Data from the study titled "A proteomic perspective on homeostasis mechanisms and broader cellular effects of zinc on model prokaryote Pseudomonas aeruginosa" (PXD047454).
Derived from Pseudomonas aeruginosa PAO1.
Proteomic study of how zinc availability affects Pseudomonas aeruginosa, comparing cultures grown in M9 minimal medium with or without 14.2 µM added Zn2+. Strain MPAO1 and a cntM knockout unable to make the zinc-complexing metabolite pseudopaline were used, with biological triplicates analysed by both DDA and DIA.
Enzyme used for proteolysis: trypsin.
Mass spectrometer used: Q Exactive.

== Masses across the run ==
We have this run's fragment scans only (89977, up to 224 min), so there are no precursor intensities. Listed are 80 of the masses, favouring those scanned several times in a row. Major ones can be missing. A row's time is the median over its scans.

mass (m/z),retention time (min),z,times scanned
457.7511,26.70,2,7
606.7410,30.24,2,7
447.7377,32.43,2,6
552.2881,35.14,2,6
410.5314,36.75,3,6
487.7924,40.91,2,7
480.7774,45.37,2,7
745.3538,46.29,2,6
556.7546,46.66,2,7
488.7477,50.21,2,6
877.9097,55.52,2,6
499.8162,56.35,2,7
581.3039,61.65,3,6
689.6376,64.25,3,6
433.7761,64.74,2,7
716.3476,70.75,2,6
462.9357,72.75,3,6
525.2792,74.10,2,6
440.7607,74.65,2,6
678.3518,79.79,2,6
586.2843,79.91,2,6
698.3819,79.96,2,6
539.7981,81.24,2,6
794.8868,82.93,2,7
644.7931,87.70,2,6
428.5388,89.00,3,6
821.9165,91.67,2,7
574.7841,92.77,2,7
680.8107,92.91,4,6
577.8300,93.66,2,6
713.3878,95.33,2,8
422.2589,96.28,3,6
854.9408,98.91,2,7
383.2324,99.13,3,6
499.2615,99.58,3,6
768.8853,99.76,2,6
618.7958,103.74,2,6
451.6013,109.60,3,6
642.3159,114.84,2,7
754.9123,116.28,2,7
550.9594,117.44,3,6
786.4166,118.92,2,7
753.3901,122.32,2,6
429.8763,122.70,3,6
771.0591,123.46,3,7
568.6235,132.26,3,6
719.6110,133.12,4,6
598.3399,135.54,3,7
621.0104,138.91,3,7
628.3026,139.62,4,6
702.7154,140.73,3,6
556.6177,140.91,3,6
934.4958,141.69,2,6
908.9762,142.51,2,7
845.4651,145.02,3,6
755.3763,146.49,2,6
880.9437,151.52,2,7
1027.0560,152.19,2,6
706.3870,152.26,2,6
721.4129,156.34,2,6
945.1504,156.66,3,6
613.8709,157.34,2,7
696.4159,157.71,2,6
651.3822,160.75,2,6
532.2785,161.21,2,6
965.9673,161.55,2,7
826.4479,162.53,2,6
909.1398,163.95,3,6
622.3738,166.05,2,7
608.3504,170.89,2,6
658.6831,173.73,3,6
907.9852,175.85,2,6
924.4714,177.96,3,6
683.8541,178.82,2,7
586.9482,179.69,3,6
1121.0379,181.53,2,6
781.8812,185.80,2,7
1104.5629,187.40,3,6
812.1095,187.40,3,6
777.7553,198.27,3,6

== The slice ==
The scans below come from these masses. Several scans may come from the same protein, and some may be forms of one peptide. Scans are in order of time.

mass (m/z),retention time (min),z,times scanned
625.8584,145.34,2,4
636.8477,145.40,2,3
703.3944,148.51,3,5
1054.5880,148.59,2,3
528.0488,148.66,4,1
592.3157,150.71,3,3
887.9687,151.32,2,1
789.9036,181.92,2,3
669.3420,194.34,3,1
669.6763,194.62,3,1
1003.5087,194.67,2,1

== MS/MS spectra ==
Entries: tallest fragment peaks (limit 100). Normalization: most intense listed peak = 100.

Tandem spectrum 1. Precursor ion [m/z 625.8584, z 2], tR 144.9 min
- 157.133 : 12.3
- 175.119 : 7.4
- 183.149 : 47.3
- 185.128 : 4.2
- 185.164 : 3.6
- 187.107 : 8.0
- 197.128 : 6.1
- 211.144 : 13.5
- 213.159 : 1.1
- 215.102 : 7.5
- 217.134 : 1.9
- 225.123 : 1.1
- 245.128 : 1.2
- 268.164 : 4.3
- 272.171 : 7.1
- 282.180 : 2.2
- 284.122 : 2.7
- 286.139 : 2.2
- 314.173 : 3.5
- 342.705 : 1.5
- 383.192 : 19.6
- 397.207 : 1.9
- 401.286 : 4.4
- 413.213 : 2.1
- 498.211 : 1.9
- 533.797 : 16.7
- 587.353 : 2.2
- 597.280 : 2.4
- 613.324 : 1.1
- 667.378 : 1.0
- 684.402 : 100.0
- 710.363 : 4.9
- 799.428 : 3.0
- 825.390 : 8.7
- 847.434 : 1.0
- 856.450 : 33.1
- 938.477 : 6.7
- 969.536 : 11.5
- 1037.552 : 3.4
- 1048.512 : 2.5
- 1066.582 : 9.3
Fragment annotation: 684.402 (y6) | 183.149 (internal LP-CO) | 856.450 (y8) | 383.192 (internal PIGD) | 533.797 (y10 2+) | 211.144 (internal LP) | 157.133 (a2) | 969.536 (y9) | 1066.582 (y10) | 175.119 (y1) | 401.286 (y3) | 268.164 (internal PIG) | 185.128 (b2) | 799.428 (y7) | 284.122 (internal PGE) | 587.353 (y5) | 282.180 (b3) | 286.139 (internal IGD) | 397.207 (internal PGEL) | 342.705 (y6 2+) | 667.378 (y6-NH3)
Match: ALPIGDPGELLR (confident, 99%)
Protein: Multidrug efflux outer membrane protein OprN (oprN, Q9I0Y7)

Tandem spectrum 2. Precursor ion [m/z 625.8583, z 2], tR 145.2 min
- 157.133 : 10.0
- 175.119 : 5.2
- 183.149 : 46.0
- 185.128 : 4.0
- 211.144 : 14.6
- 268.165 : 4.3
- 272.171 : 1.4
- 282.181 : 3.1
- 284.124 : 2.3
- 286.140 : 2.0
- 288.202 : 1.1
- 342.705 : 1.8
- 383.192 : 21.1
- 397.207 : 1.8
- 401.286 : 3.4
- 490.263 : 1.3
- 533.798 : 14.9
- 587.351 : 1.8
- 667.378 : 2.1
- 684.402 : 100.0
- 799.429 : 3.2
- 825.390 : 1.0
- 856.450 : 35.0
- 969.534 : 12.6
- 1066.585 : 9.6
Same precursor as scan 1 and at about the same time. Shared peaks include that scan's y5, y6, y6 2+, y7, y8, y9, y10 and y10 2+.
Fragment annotation: 684.402 (y6) | 183.149 (internal LP-CO) | 856.450 (y8) | 383.192 (internal PIGD) | 533.798 (y10 2+) | 211.144 (internal LP) | 969.534 (y9) | 157.133 (a2) | 1066.585 (y10) | 175.119 (y1) | 268.165 (internal PIG) | 185.128 (b2) | 401.286 (y3) | 799.429 (y7) | 282.181 (b3) | 284.124 (internal PGE) | 667.378 (y6-NH3) | 286.140 (internal IGD) | 397.207 (internal PGEL) | 342.705 (y6 2+) | 587.351 (y5) | 288.202 (y2)
Match: ALPIGDPGELLR (confident, 99%)
Protein: Multidrug efflux outer membrane protein OprN (oprN, Q9I0Y7)

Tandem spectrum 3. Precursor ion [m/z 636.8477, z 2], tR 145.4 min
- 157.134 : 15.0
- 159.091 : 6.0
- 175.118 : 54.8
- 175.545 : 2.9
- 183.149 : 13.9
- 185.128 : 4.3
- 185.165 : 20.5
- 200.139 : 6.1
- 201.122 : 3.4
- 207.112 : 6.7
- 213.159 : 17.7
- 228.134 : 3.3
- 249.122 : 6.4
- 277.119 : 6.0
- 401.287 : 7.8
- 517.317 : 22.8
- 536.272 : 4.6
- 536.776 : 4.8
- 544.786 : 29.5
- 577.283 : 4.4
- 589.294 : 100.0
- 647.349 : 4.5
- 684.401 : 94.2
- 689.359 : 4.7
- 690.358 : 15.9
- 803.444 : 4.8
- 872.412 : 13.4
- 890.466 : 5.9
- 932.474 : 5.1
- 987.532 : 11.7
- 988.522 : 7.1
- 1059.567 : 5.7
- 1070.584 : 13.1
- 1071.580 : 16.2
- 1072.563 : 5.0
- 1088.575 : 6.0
Fragment annotation: 589.294 (b6) | 684.401 (y6) | 175.118 (y1) | 544.786 (y10 2+) | 157.134 (a2) | 872.412 (b9) | 401.287 (y3) | 1088.575 (y10) | 536.776 (y10-NH3 2+ iso1) | 536.272 (y10-NH3 2+) | 185.128 (b2)
Match: ALPIGDPGELLR and a sodium ion in place of a proton (+21.982 Da), position not fixed by the fragments (doubtful, 30%); alternatively something else (leaning, 70%)
Protein: Multidrug efflux outer membrane protein OprN (oprN, Q9I0Y7), if the peptide is right

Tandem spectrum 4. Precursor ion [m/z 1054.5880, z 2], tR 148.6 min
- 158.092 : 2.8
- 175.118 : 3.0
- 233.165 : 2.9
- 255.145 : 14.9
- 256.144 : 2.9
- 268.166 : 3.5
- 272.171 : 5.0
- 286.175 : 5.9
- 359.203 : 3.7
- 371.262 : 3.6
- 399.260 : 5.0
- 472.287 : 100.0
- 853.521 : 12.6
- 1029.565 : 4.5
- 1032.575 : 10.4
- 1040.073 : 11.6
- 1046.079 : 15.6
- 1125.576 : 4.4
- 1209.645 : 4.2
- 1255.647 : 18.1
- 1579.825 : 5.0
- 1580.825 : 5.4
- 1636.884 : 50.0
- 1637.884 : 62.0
Fragment annotation: 472.287 (y4) | 1637.884 (b15 iso1) | 1636.884 (b15) | 1255.647 (y11) | 1046.079 (precursor-NH3 2+) | 255.145 (y2-NH3) | 853.521 (b8) | 286.175 (b3) | 272.171 (y2) | 399.260 (b4) | 359.203 (y3) | 371.262 (a4) | 268.166 (b3-H2O) | 175.118 (y1) | 158.092 (y1-NH3)
Match: IATLLGQRPEELTVDLSPR (fairly confident, 90%)
Protein: Multidrug efflux outer membrane protein OprN (oprN, Q9I0Y7)

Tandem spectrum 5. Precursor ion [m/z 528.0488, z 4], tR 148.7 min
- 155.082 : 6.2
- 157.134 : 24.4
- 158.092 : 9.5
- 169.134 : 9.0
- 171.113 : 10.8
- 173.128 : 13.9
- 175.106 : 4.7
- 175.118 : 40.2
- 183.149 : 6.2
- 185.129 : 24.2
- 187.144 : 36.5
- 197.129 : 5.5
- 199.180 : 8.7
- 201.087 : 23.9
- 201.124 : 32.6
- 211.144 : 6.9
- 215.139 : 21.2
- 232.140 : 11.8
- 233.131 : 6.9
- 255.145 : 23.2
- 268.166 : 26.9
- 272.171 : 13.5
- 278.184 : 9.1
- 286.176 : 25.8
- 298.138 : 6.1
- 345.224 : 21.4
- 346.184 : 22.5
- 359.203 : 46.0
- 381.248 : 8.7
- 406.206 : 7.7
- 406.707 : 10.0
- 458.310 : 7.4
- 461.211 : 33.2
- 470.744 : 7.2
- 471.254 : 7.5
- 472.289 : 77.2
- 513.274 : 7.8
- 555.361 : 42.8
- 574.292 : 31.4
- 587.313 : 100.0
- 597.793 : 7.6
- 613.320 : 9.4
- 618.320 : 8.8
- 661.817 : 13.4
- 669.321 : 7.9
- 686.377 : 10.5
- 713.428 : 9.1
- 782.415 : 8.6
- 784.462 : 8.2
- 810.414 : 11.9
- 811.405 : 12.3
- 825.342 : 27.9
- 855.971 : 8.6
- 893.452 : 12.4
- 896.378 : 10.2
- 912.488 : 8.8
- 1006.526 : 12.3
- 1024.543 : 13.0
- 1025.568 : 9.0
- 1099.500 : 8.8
Fragment annotation: 587.313 (y5) | 472.289 (y4) | 359.203 (y3) | 175.118 (y1) | 187.144 (internal TL-CO) | 201.124 (internal TV) | 268.166 (b3-H2O) | 286.176 (b3) | 157.134 (a2) | 185.129 (b2) | 255.145 (y2-NH3) | 215.139 (internal TL) | 173.128 (internal TV-CO) | 272.171 (y2) | 171.113 (internal LG) | 686.377 (y6) | 158.092 (y1-NH3) | 381.248 (b4-H2O) | 471.254 (y12 3+) | 197.129 (internal TL-H2O)
Match: IATLLGQRPEELTVDLSPR picked at isotope +1 (confident, 99%)
Protein: Multidrug efflux outer membrane protein OprN (oprN, Q9I0Y7)

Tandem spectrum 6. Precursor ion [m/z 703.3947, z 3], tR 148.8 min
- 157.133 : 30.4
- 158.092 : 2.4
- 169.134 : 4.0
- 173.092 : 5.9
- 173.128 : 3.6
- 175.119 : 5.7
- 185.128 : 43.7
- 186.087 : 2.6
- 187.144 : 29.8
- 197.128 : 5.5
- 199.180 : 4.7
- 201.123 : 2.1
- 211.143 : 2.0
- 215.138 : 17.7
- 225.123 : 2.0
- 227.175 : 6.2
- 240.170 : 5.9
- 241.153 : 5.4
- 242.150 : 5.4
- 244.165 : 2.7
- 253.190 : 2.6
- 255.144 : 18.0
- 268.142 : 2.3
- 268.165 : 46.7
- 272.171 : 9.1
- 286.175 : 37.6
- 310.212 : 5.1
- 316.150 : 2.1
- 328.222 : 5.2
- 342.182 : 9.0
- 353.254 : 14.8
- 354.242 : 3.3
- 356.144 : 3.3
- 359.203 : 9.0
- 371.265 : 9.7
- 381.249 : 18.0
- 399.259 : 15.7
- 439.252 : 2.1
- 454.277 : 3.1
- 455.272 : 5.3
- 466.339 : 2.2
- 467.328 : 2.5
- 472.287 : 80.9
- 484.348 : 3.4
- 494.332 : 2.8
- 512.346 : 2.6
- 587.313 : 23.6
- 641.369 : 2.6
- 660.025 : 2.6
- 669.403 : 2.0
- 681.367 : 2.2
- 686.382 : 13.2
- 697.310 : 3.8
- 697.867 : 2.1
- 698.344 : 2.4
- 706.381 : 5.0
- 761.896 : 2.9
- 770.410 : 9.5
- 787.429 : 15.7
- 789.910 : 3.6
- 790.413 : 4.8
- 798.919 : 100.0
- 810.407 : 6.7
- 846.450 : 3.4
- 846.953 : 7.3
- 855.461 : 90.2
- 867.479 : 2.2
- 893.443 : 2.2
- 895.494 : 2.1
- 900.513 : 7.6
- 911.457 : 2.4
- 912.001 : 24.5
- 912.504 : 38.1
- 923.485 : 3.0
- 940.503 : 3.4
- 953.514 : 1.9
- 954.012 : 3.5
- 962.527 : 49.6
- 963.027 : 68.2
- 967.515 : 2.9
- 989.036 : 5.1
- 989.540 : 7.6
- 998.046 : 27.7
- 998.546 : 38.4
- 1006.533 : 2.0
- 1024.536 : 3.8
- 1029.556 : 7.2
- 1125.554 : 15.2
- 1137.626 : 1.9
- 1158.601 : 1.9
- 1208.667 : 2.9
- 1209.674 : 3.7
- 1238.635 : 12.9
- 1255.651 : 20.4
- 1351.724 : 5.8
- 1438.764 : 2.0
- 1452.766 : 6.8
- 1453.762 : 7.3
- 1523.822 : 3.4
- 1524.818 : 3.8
The same neutral mass as scan 4, in a different charge state and at about the same time. Shared peaks include that scan's b3, b4, y1, y2, y3, y4 and y11.
Fragment annotation: 798.919 (y14 2+) | 855.461 (y15 2+) | 472.287 (y4) | 963.027 (y17 2+ iso1) | 962.527 (y17 2+) | 268.165 (b3-H2O) | 185.128 (b2) | 998.546 (y18 2+ iso1) | 912.504 (y16 2+ iso1) | 286.175 (b3) | 157.133 (a2) | 187.144 (internal TL-CO) | 998.046 (y18 2+) | 912.001 (y16 2+) | 587.313 (y5) | 1255.651 (y11) | 255.144 (y2-NH3) | 381.249 (b4-H2O) | 215.138 (internal TL) | 399.259 (b4) | 787.429 (y7) | 686.382 (y6) | 1238.635 (y11-NH3) | 371.265 (a4) | 770.410 (y13 2+) | 272.171 (y2) | 359.203 (y3) | 989.540 (y18-NH3 2+) | 900.513 (y8) | 846.953 (y15-NH3 2+) | 1029.556 (y9) | 227.175 (internal LL) | 173.092 (internal AT) | 175.119 (y1) | 197.128 (internal TL-H2O) | 455.272 (internal LGQR) | 328.222 (internal TLL) | 310.212 (internal TLL-H2O) | 989.036 (y18-H2O 2+) | 706.381 (y12 2+) | 790.413 (y14-NH3 2+) | 199.180 (internal LL-CO) | 1209.674 (b11 iso1) | 173.128 (internal TV-CO) | 789.910 (y14-H2O 2+) | 954.012 (y17-NH3 2+) | 846.450 (y15-H2O 2+) | 484.348 (a5) | 356.144 (internal PEE) | 454.277 (y4-H2O) | 1208.667 (b11) | 761.896 (y13-NH3 2+) | 494.332 (b5-H2O) | 186.087 (internal GQ) | 512.346 (b5) | 158.092 (y1-NH3) | 697.867 (y12-NH3 2+) | 201.123 (internal TV) | 316.150 (internal TVD) | 1158.601 (y10) | 953.514 (y17-H2O 2+)
Match: IATLLGQRPEELTVDLSPR (confident, 99%)
Protein: Multidrug efflux outer membrane protein OprN (oprN, Q9I0Y7)

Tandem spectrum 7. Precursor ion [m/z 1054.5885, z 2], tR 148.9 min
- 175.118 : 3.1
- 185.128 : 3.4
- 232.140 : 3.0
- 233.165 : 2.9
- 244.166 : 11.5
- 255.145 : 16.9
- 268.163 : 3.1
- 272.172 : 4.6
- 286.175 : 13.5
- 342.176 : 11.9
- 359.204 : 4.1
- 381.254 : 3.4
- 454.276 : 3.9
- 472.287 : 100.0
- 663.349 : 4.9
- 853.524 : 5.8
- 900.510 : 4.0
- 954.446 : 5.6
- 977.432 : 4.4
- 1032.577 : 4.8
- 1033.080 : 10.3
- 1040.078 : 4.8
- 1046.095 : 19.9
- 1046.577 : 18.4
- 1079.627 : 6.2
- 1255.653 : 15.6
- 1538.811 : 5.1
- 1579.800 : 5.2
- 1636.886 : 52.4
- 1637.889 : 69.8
The same neutral mass as scan 6, at another charge and at about the same time. Shared peaks include scan 6's b2, b3, y1, y2, y3, y4, y8 and y11.
Fragment annotation: 472.287 (y4) | 1637.889 (b15 iso1) | 1636.886 (b15) | 255.145 (y2-NH3) | 1255.653 (y11) | 286.175 (b3) | 342.176 (y3-NH3) | 1079.627 (b10) | 853.524 (b8) | 1579.800 (y14-NH3) | 272.172 (y2) | 359.204 (y3) | 900.510 (y8) | 454.276 (y4-H2O) | 185.128 (b2) | 268.163 (b3-H2O) | 175.118 (y1)
Match: IATLLGQRPEELTVDLSPR (confident, 99%)
Protein: Multidrug efflux outer membrane protein OprN (oprN, Q9I0Y7)

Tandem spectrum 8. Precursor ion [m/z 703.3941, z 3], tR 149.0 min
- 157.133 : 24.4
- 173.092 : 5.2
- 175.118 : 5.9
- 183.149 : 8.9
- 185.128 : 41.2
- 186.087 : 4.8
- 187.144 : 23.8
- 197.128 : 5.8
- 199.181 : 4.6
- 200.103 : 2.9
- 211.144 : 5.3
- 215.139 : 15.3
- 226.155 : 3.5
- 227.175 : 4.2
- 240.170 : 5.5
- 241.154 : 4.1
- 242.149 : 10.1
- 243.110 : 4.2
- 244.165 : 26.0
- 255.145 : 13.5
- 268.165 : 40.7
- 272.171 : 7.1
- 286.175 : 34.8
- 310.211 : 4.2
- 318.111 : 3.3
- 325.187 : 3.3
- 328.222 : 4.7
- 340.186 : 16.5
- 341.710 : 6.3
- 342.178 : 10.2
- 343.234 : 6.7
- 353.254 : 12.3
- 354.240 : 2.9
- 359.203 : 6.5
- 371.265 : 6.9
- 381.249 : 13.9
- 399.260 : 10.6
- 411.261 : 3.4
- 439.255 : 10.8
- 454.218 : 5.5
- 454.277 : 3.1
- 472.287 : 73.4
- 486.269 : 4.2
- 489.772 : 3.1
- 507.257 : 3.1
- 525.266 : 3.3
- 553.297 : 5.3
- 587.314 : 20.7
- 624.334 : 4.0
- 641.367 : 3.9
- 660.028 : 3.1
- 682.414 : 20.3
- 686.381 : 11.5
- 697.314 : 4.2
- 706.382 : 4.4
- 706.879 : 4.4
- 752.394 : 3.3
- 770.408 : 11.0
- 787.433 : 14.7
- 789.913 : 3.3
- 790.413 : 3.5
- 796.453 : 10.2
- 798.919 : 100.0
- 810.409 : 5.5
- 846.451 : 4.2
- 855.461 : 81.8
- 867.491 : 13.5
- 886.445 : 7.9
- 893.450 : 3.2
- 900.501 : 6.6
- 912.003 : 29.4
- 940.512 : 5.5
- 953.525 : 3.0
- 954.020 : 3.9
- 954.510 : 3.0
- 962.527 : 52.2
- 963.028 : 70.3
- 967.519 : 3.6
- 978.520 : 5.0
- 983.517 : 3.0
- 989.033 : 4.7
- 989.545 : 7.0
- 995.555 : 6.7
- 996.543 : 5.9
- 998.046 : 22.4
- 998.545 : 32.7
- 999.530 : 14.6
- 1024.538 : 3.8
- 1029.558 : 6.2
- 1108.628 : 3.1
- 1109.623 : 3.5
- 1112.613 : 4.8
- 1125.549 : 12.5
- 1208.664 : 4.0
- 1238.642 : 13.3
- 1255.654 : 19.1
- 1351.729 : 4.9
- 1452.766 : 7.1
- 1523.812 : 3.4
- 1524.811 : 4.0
Same neutral mass as scan 4, in a different charge state and at about the same time. Shared peaks include that scan's b3, b4, y1, y2, y3, y4 and y11.
Fragment annotation: 798.919 (y14 2+) | 855.461 (y15 2+) | 472.287 (y4) | 963.028 (y17 2+ iso1) | 962.527 (y17 2+) | 185.128 (b2) | 268.165 (b3-H2O) | 286.175 (b3) | 998.545 (y18 2+ iso1) | 912.003 (y16 2+) | 157.133 (a2) | 187.144 (internal TL-CO) | 998.046 (y18 2+) | 587.314 (y5) | 1255.654 (y11) | 215.139 (internal TL) | 787.433 (y7) | 381.249 (b4-H2O) | 255.145 (y2-NH3) | 686.381 (y6) | 770.408 (y13 2+) | 399.260 (b4) | 342.178 (y3-NH3) | 272.171 (y2) | 371.265 (a4) | 359.203 (y3) | 1029.558 (y9) | 175.118 (y1) | 197.128 (internal TL-H2O) | 173.092 (internal AT) | 186.087 (internal GQ) | 989.033 (y18-H2O 2+) | 328.222 (internal TLL) | 199.181 (internal LL-CO) | 706.879 (y12 2+ iso1) | 706.382 (y12 2+) | 846.451 (y15-H2O 2+) | 227.175 (internal LL) | 310.211 (internal TLL-H2O) | 1208.664 (b11) | 954.020 (y17-NH3 2+) | 790.413 (y14-NH3 2+) | 789.913 (y14-H2O 2+) | 454.277 (y4-H2O) | 953.525 (y17-H2O 2+)
Match: IATLLGQRPEELTVDLSPR (confident, 99%)
Protein: Multidrug efflux outer membrane protein OprN (oprN, Q9I0Y7)
Further peaks fit a co-eluting peptide: VKNQVMEGLLQANPIEVPK (3+, m/z 703.06): 244.165 (y2) | 343.234 (y3) | 682.414 (y6) | 796.453 (y7) | 867.491 (y8) | 886.445 (b8) | 995.555 (y9) | 999.530 (b9) | 1108.628 (y10) | 1112.613 (b10)

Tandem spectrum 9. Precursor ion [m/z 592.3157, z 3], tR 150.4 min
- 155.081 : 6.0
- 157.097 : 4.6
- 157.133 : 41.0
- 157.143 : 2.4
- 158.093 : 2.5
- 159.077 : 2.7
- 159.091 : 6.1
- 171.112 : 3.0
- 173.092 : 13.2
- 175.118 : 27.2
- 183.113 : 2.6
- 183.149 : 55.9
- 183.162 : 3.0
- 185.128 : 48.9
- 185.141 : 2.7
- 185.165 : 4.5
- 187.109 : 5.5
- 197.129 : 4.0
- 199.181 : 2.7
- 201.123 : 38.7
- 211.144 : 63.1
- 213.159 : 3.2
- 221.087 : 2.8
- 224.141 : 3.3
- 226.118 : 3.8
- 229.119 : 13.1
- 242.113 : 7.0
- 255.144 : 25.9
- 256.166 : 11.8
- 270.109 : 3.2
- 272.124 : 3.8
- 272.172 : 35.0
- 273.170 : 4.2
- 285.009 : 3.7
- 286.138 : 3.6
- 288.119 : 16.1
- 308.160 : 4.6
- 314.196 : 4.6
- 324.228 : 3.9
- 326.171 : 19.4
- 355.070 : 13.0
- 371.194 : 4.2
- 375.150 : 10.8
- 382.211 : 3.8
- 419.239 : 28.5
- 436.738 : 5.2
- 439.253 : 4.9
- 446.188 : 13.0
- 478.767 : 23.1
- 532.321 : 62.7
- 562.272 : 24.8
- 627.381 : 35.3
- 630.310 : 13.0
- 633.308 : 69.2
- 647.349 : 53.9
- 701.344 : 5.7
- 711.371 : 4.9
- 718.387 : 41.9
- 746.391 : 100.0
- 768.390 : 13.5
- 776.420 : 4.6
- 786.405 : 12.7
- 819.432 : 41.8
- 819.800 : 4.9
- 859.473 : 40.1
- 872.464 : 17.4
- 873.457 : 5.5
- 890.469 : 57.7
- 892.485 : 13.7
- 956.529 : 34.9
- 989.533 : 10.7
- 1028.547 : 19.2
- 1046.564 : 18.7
Fragment annotation: 532.321 (y4) | 890.469 (y8) | 647.349 (y5) | 185.128 (b2) | 718.387 (y6) | 819.432 (y7) | 157.133 (a2) | 201.123 (internal DL-CO) | 272.172 (y2) | 419.239 (y3) | 175.118 (y1) | 255.144 (y2-NH3) | 1028.547 (y10-H2O) | 1046.564 (y10) | 872.464 (y8-H2O) | 288.119 (internal TAD) | 768.390 (b9-H2O) | 173.092 (internal TA) | 229.119 (internal DL) | 630.310 (b7) | 786.405 (b9) | 256.166 (b3) | 375.150 (internal STAD) | 989.533 (y9) | 155.081 (internal TA-H2O) | 873.457 (y8-NH3) | 436.738 (y8-H2O 2+) | 711.371 (b8-H2O) | 157.097 (internal VG) | 371.194 (internal DVGV) | 272.124 (internal DVG) | 286.138 (internal ADV) | 270.109 (internal TAD-H2O) | 171.112 (internal VA) | 159.077 (internal AS) | 158.093 (y1-NH3)
Match: LAASTADVGVATADLFPR (confident, 99%)
Protein: Multidrug efflux outer membrane protein OprN (oprN, Q9I0Y7)

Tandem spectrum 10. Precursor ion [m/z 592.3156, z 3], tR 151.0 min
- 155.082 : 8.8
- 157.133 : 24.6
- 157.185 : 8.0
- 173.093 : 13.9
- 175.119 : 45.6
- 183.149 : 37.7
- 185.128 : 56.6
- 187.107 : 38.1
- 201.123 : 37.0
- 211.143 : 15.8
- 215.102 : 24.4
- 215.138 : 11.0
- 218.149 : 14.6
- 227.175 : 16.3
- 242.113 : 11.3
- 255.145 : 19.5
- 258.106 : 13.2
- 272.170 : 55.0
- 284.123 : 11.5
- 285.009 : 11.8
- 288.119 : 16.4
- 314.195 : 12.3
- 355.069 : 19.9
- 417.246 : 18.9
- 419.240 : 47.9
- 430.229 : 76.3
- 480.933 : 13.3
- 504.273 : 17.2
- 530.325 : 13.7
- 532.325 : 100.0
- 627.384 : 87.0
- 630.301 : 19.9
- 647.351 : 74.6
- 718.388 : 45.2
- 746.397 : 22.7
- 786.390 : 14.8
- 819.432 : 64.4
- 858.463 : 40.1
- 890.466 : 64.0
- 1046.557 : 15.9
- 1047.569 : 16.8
The same precursor as scan 9. Shared peaks include scan 9's y2, y3, y4, y5, y6, y7, y8 and y10.
Fragment annotation: 532.325 (y4) | 647.351 (y5) | 819.432 (y7) | 890.466 (y8) | 185.128 (b2) | 272.170 (y2) | 419.240 (y3) | 175.119 (y1) | 718.388 (y6) | 187.107 (internal DV-CO) | 157.133 (a2) | 215.102 (internal DV) | 630.301 (b7) | 255.145 (y2-NH3) | 1047.569 (y10 iso1) | 288.119 (internal TAD) | 1046.557 (y10) | 786.390 (b9) | 173.093 (internal TA) | 155.082 (internal TA-H2O)
Match: LAASTADVGVATADLFPR (confident, 99%)
Protein: Multidrug efflux outer membrane protein OprN (oprN, Q9I0Y7)

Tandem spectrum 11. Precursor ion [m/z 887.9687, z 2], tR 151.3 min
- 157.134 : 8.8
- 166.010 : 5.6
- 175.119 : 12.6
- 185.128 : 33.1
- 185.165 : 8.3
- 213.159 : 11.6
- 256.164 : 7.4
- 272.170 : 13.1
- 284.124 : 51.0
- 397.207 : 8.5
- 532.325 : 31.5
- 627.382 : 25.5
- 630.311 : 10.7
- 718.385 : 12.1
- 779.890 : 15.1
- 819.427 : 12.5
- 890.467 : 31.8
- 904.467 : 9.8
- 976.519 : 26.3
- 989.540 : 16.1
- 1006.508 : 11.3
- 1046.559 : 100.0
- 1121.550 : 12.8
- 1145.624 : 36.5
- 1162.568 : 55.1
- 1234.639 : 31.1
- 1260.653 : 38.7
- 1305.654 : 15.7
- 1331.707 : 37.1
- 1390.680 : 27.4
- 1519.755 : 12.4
The same neutral mass as scan 10, in a different charge state and at about the same time. Shared peaks include that scan's b7, y1, y2, y4, y6, y7, y8 and y10.
Fragment annotation: 1046.559 (y10) | 1260.653 (y12) | 1331.707 (y13) | 1145.624 (y11) | 185.128 (b2) | 890.467 (y8) | 532.325 (y4) | 989.540 (y9) | 272.170 (y2) | 175.119 (y1) | 819.427 (y7) | 1519.755 (y15) | 718.385 (y6) | 630.311 (b7) | 157.134 (a2) | 256.164 (b3)
Match: LAASTADVGVATADLFPR (confident, 99%)
Protein: Multidrug efflux outer membrane protein OprN (oprN, Q9I0Y7)

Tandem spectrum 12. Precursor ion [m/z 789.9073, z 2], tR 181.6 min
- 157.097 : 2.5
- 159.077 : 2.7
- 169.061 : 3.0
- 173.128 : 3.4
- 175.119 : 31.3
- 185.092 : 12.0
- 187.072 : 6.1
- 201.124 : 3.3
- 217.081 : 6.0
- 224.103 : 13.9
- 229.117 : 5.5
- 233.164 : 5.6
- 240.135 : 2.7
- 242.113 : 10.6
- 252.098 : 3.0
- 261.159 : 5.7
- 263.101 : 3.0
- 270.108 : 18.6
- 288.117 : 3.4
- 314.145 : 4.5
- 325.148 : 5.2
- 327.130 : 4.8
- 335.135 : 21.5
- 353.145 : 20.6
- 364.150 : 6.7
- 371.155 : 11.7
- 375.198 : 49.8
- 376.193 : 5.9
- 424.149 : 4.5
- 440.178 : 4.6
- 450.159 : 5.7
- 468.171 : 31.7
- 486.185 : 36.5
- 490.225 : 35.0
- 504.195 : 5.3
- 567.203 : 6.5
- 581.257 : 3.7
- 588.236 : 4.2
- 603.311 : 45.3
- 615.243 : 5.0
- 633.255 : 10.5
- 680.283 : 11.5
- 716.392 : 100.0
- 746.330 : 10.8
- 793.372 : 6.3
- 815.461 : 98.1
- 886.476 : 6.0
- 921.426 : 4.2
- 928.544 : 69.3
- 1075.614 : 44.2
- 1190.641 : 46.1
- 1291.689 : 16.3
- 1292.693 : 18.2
Fragment annotation: 716.392 (y6) | 815.461 (y7) | 928.544 (y8) | 375.198 (y3) | 1190.641 (y10) | 603.311 (y5) | 1075.614 (y9) | 486.185 (b5-H2O) | 490.225 (y4) | 175.119 (y1) | 270.108 (b3-H2O) | 1292.693 (y11 iso1) | 1291.689 (y11) | 371.155 (b4-H2O) | 746.330 (b7-H2O) | 633.255 (b6-H2O) | 364.150 (internal TDF) | 187.072 (b2) | 217.081 (internal TD) | 261.159 (internal FL) | 233.164 (internal FL-CO) | 229.117 (internal LD) | 504.195 (b5) | 288.117 (b3) | 201.124 (internal LD-CO) | 169.061 (b2-H2O) | 263.101 (internal DF) | 159.077 (a2)
Match: EGTTDFLVLLDAER (confident, 99%)
Protein: Multidrug efflux outer membrane protein OprN (oprN, Q9I0Y7)

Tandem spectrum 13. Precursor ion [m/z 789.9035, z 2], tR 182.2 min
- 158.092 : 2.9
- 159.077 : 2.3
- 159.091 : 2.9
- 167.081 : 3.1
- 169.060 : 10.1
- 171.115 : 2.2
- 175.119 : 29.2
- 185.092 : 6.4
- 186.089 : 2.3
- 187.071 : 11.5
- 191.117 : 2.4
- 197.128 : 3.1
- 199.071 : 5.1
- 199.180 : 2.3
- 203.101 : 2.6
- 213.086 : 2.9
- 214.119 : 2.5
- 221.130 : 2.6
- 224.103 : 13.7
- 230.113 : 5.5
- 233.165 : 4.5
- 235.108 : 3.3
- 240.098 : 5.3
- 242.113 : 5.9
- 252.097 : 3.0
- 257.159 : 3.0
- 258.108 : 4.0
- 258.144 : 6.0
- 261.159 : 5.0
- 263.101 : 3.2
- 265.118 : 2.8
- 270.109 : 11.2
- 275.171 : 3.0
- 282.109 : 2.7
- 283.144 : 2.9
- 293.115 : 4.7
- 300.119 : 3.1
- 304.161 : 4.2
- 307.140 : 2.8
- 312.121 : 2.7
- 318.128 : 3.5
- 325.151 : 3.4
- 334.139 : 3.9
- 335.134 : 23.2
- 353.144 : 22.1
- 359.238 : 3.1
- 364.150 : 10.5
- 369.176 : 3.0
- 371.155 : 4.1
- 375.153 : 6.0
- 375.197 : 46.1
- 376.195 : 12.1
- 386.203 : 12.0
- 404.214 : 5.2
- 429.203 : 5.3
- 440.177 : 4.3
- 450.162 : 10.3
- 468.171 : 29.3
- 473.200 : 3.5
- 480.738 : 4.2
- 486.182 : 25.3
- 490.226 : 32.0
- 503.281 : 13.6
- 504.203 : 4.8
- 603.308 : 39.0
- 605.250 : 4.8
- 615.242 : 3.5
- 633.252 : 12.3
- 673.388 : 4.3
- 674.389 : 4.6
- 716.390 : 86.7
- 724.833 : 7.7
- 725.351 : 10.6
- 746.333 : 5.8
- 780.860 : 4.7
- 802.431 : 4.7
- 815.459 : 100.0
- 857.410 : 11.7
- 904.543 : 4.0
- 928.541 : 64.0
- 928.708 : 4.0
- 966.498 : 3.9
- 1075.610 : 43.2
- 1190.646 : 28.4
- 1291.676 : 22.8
Same precursor as scan 12. Shared peaks include that scan's y4, y5, y6, y7, y8, y9, y10 and y11.
Fragment annotation: 815.459 (y7) | 716.390 (y6) | 928.541 (y8) | 375.197 (y3) | 1075.610 (y9) | 603.308 (y5) | 490.226 (y4) | 175.119 (y1) | 1190.646 (y10) | 486.182 (b5-H2O) | 1291.676 (y11) | 633.252 (b6-H2O) | 187.071 (b2) | 270.109 (b3-H2O) | 364.150 (internal TDF) | 169.060 (b2-H2O) | 185.092 (internal TT-H2O) | 746.333 (b7-H2O) | 261.159 (internal FL) | 233.165 (internal FL-CO) | 304.161 (y2) | 371.155 (b4-H2O) | 473.200 (y4-NH3) | 318.128 (internal TTD) | 235.108 (internal DF-CO) | 263.101 (internal DF) | 300.119 (internal TTD-H2O) | 158.092 (y1-NH3) | 203.101 (internal TT) | 159.077 (a2)
Match: EGTTDFLVLLDAER (confident, 99%)
Protein: Multidrug efflux outer membrane protein OprN (oprN, Q9I0Y7)

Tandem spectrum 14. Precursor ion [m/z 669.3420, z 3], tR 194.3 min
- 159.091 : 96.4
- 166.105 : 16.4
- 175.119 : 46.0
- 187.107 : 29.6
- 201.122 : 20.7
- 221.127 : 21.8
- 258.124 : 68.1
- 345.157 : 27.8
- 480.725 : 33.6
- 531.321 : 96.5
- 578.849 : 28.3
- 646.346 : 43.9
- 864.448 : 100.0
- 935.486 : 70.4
Fragment annotation: 864.448 (y8) | 531.321 (y5) | 159.091 (imm(W)) | 935.486 (y9) | 258.124 (b2) | 175.119 (y1) | 646.346 (y6) | 187.107 (internal SV) | 345.157 (b3) | 201.122 (internal SI)
Match: AWSVGPSISWAAFDLGSVR (fairly confident, 90%)
Protein: Multidrug efflux outer membrane protein OprN (oprN, Q9I0Y7)

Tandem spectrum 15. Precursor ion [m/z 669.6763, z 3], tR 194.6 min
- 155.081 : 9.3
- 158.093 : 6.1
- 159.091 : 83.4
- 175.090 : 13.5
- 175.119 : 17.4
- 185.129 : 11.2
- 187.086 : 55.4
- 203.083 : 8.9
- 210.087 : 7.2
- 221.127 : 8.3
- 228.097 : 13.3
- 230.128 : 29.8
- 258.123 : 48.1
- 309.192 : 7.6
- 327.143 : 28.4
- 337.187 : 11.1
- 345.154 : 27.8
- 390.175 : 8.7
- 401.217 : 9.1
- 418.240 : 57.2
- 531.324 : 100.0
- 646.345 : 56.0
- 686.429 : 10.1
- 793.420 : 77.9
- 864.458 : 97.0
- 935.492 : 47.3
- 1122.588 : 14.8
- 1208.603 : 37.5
Fragment annotation: 531.324 (y5) | 864.458 (y8) | 159.091 (imm(W)) | 793.420 (y7) | 418.240 (y4) | 646.345 (y6) | 258.123 (b2) | 935.492 (y9) | 1208.603 (y11) | 230.128 (a2) | 327.143 (b3-H2O) | 345.154 (b3) | 175.119 (y1) | 155.081 (internal GP) | 401.217 (y4-NH3) | 158.093 (y1-NH3)
Match: AWSVGPSISWAAFDLGSVR picked at isotope +1 (confident, 99%)
Protein: Multidrug efflux outer membrane protein OprN (oprN, Q9I0Y7)

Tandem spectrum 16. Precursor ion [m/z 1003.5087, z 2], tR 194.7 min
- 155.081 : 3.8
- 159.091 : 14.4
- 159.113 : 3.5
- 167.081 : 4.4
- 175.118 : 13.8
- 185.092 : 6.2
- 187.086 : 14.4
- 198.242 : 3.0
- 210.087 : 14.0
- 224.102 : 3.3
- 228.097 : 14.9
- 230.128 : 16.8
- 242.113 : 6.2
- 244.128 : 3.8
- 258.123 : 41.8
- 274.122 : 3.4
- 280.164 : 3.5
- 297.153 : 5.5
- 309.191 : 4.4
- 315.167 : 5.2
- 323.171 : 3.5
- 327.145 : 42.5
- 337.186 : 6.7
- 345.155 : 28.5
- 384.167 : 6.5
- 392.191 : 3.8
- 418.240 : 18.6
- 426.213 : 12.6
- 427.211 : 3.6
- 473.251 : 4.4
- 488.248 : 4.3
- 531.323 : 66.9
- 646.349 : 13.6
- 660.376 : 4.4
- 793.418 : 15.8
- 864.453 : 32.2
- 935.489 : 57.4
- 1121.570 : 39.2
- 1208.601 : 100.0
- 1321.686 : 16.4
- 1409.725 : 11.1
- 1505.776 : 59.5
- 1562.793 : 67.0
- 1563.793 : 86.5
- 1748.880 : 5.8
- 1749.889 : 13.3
Same neutral mass as scan 14, at another charge and at about the same time. Shared peaks include scan 14's b2, b3, y1, y5, y6, y8 and y9.
Fragment annotation: 1208.601 (y11) | 1563.793 (y15 iso1) | 1562.793 (y15) | 531.323 (y5) | 1505.776 (y14) | 935.489 (y9) | 327.145 (b3-H2O) | 258.123 (b2) | 1121.570 (y10) | 864.453 (y8) | 345.155 (b3) | 418.240 (y4) | 230.128 (a2) | 1321.686 (y12) | 793.418 (y7) | 159.091 (imm(W)) | 175.118 (y1) | 646.349 (y6) | 426.213 (b4-H2O) | 185.092 (internal PS) | 242.113 (internal GPS) | 1748.880 (y17) | 167.081 (internal PS-H2O) | 155.081 (internal GP) | 244.128 (internal SVG) | 224.102 (internal GPS-H2O)
Match: AWSVGPSISWAAFDLGSVR (confident, 99%)
Protein: Multidrug efflux outer membrane protein OprN (oprN, Q9I0Y7)

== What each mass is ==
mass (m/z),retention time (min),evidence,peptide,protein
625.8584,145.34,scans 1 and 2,ALPIGDPGELLR,oprN
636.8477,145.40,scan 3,ALPIGDPGELLR with a sodium ion in place of a proton (+21.982 Da) (unlocalised) (only a guess),"oprN, if the peptide is right"
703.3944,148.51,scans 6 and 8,IATLLGQRPEELTVDLSPR,oprN
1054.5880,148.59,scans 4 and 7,IATLLGQRPEELTVDLSPR,oprN
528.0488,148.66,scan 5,IATLLGQRPEELTVDLSPR picked at isotope +1,oprN
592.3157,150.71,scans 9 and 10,LAASTADVGVATADLFPR,oprN
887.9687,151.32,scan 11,LAASTADVGVATADLFPR,oprN
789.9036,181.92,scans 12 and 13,EGTTDFLVLLDAER,oprN
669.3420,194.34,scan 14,AWSVGPSISWAAFDLGSVR,oprN
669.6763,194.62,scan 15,AWSVGPSISWAAFDLGSVR picked at isotope +1,oprN
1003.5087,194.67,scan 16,AWSVGPSISWAAFDLGSVR,oprN

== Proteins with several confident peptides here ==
- Scans 1, 2, 4, 5, 6, 7, 8, 9, 10, 11, 12, 13, 14, 15 and 16: 5 peptides of Multidrug efflux outer membrane protein OprN (oprN, Q9I0Y7). These scans cover residues 251-269, 277-288, 300-317, 341-359 and 424-437 of its 472 residues. Scan 3 may belong here too.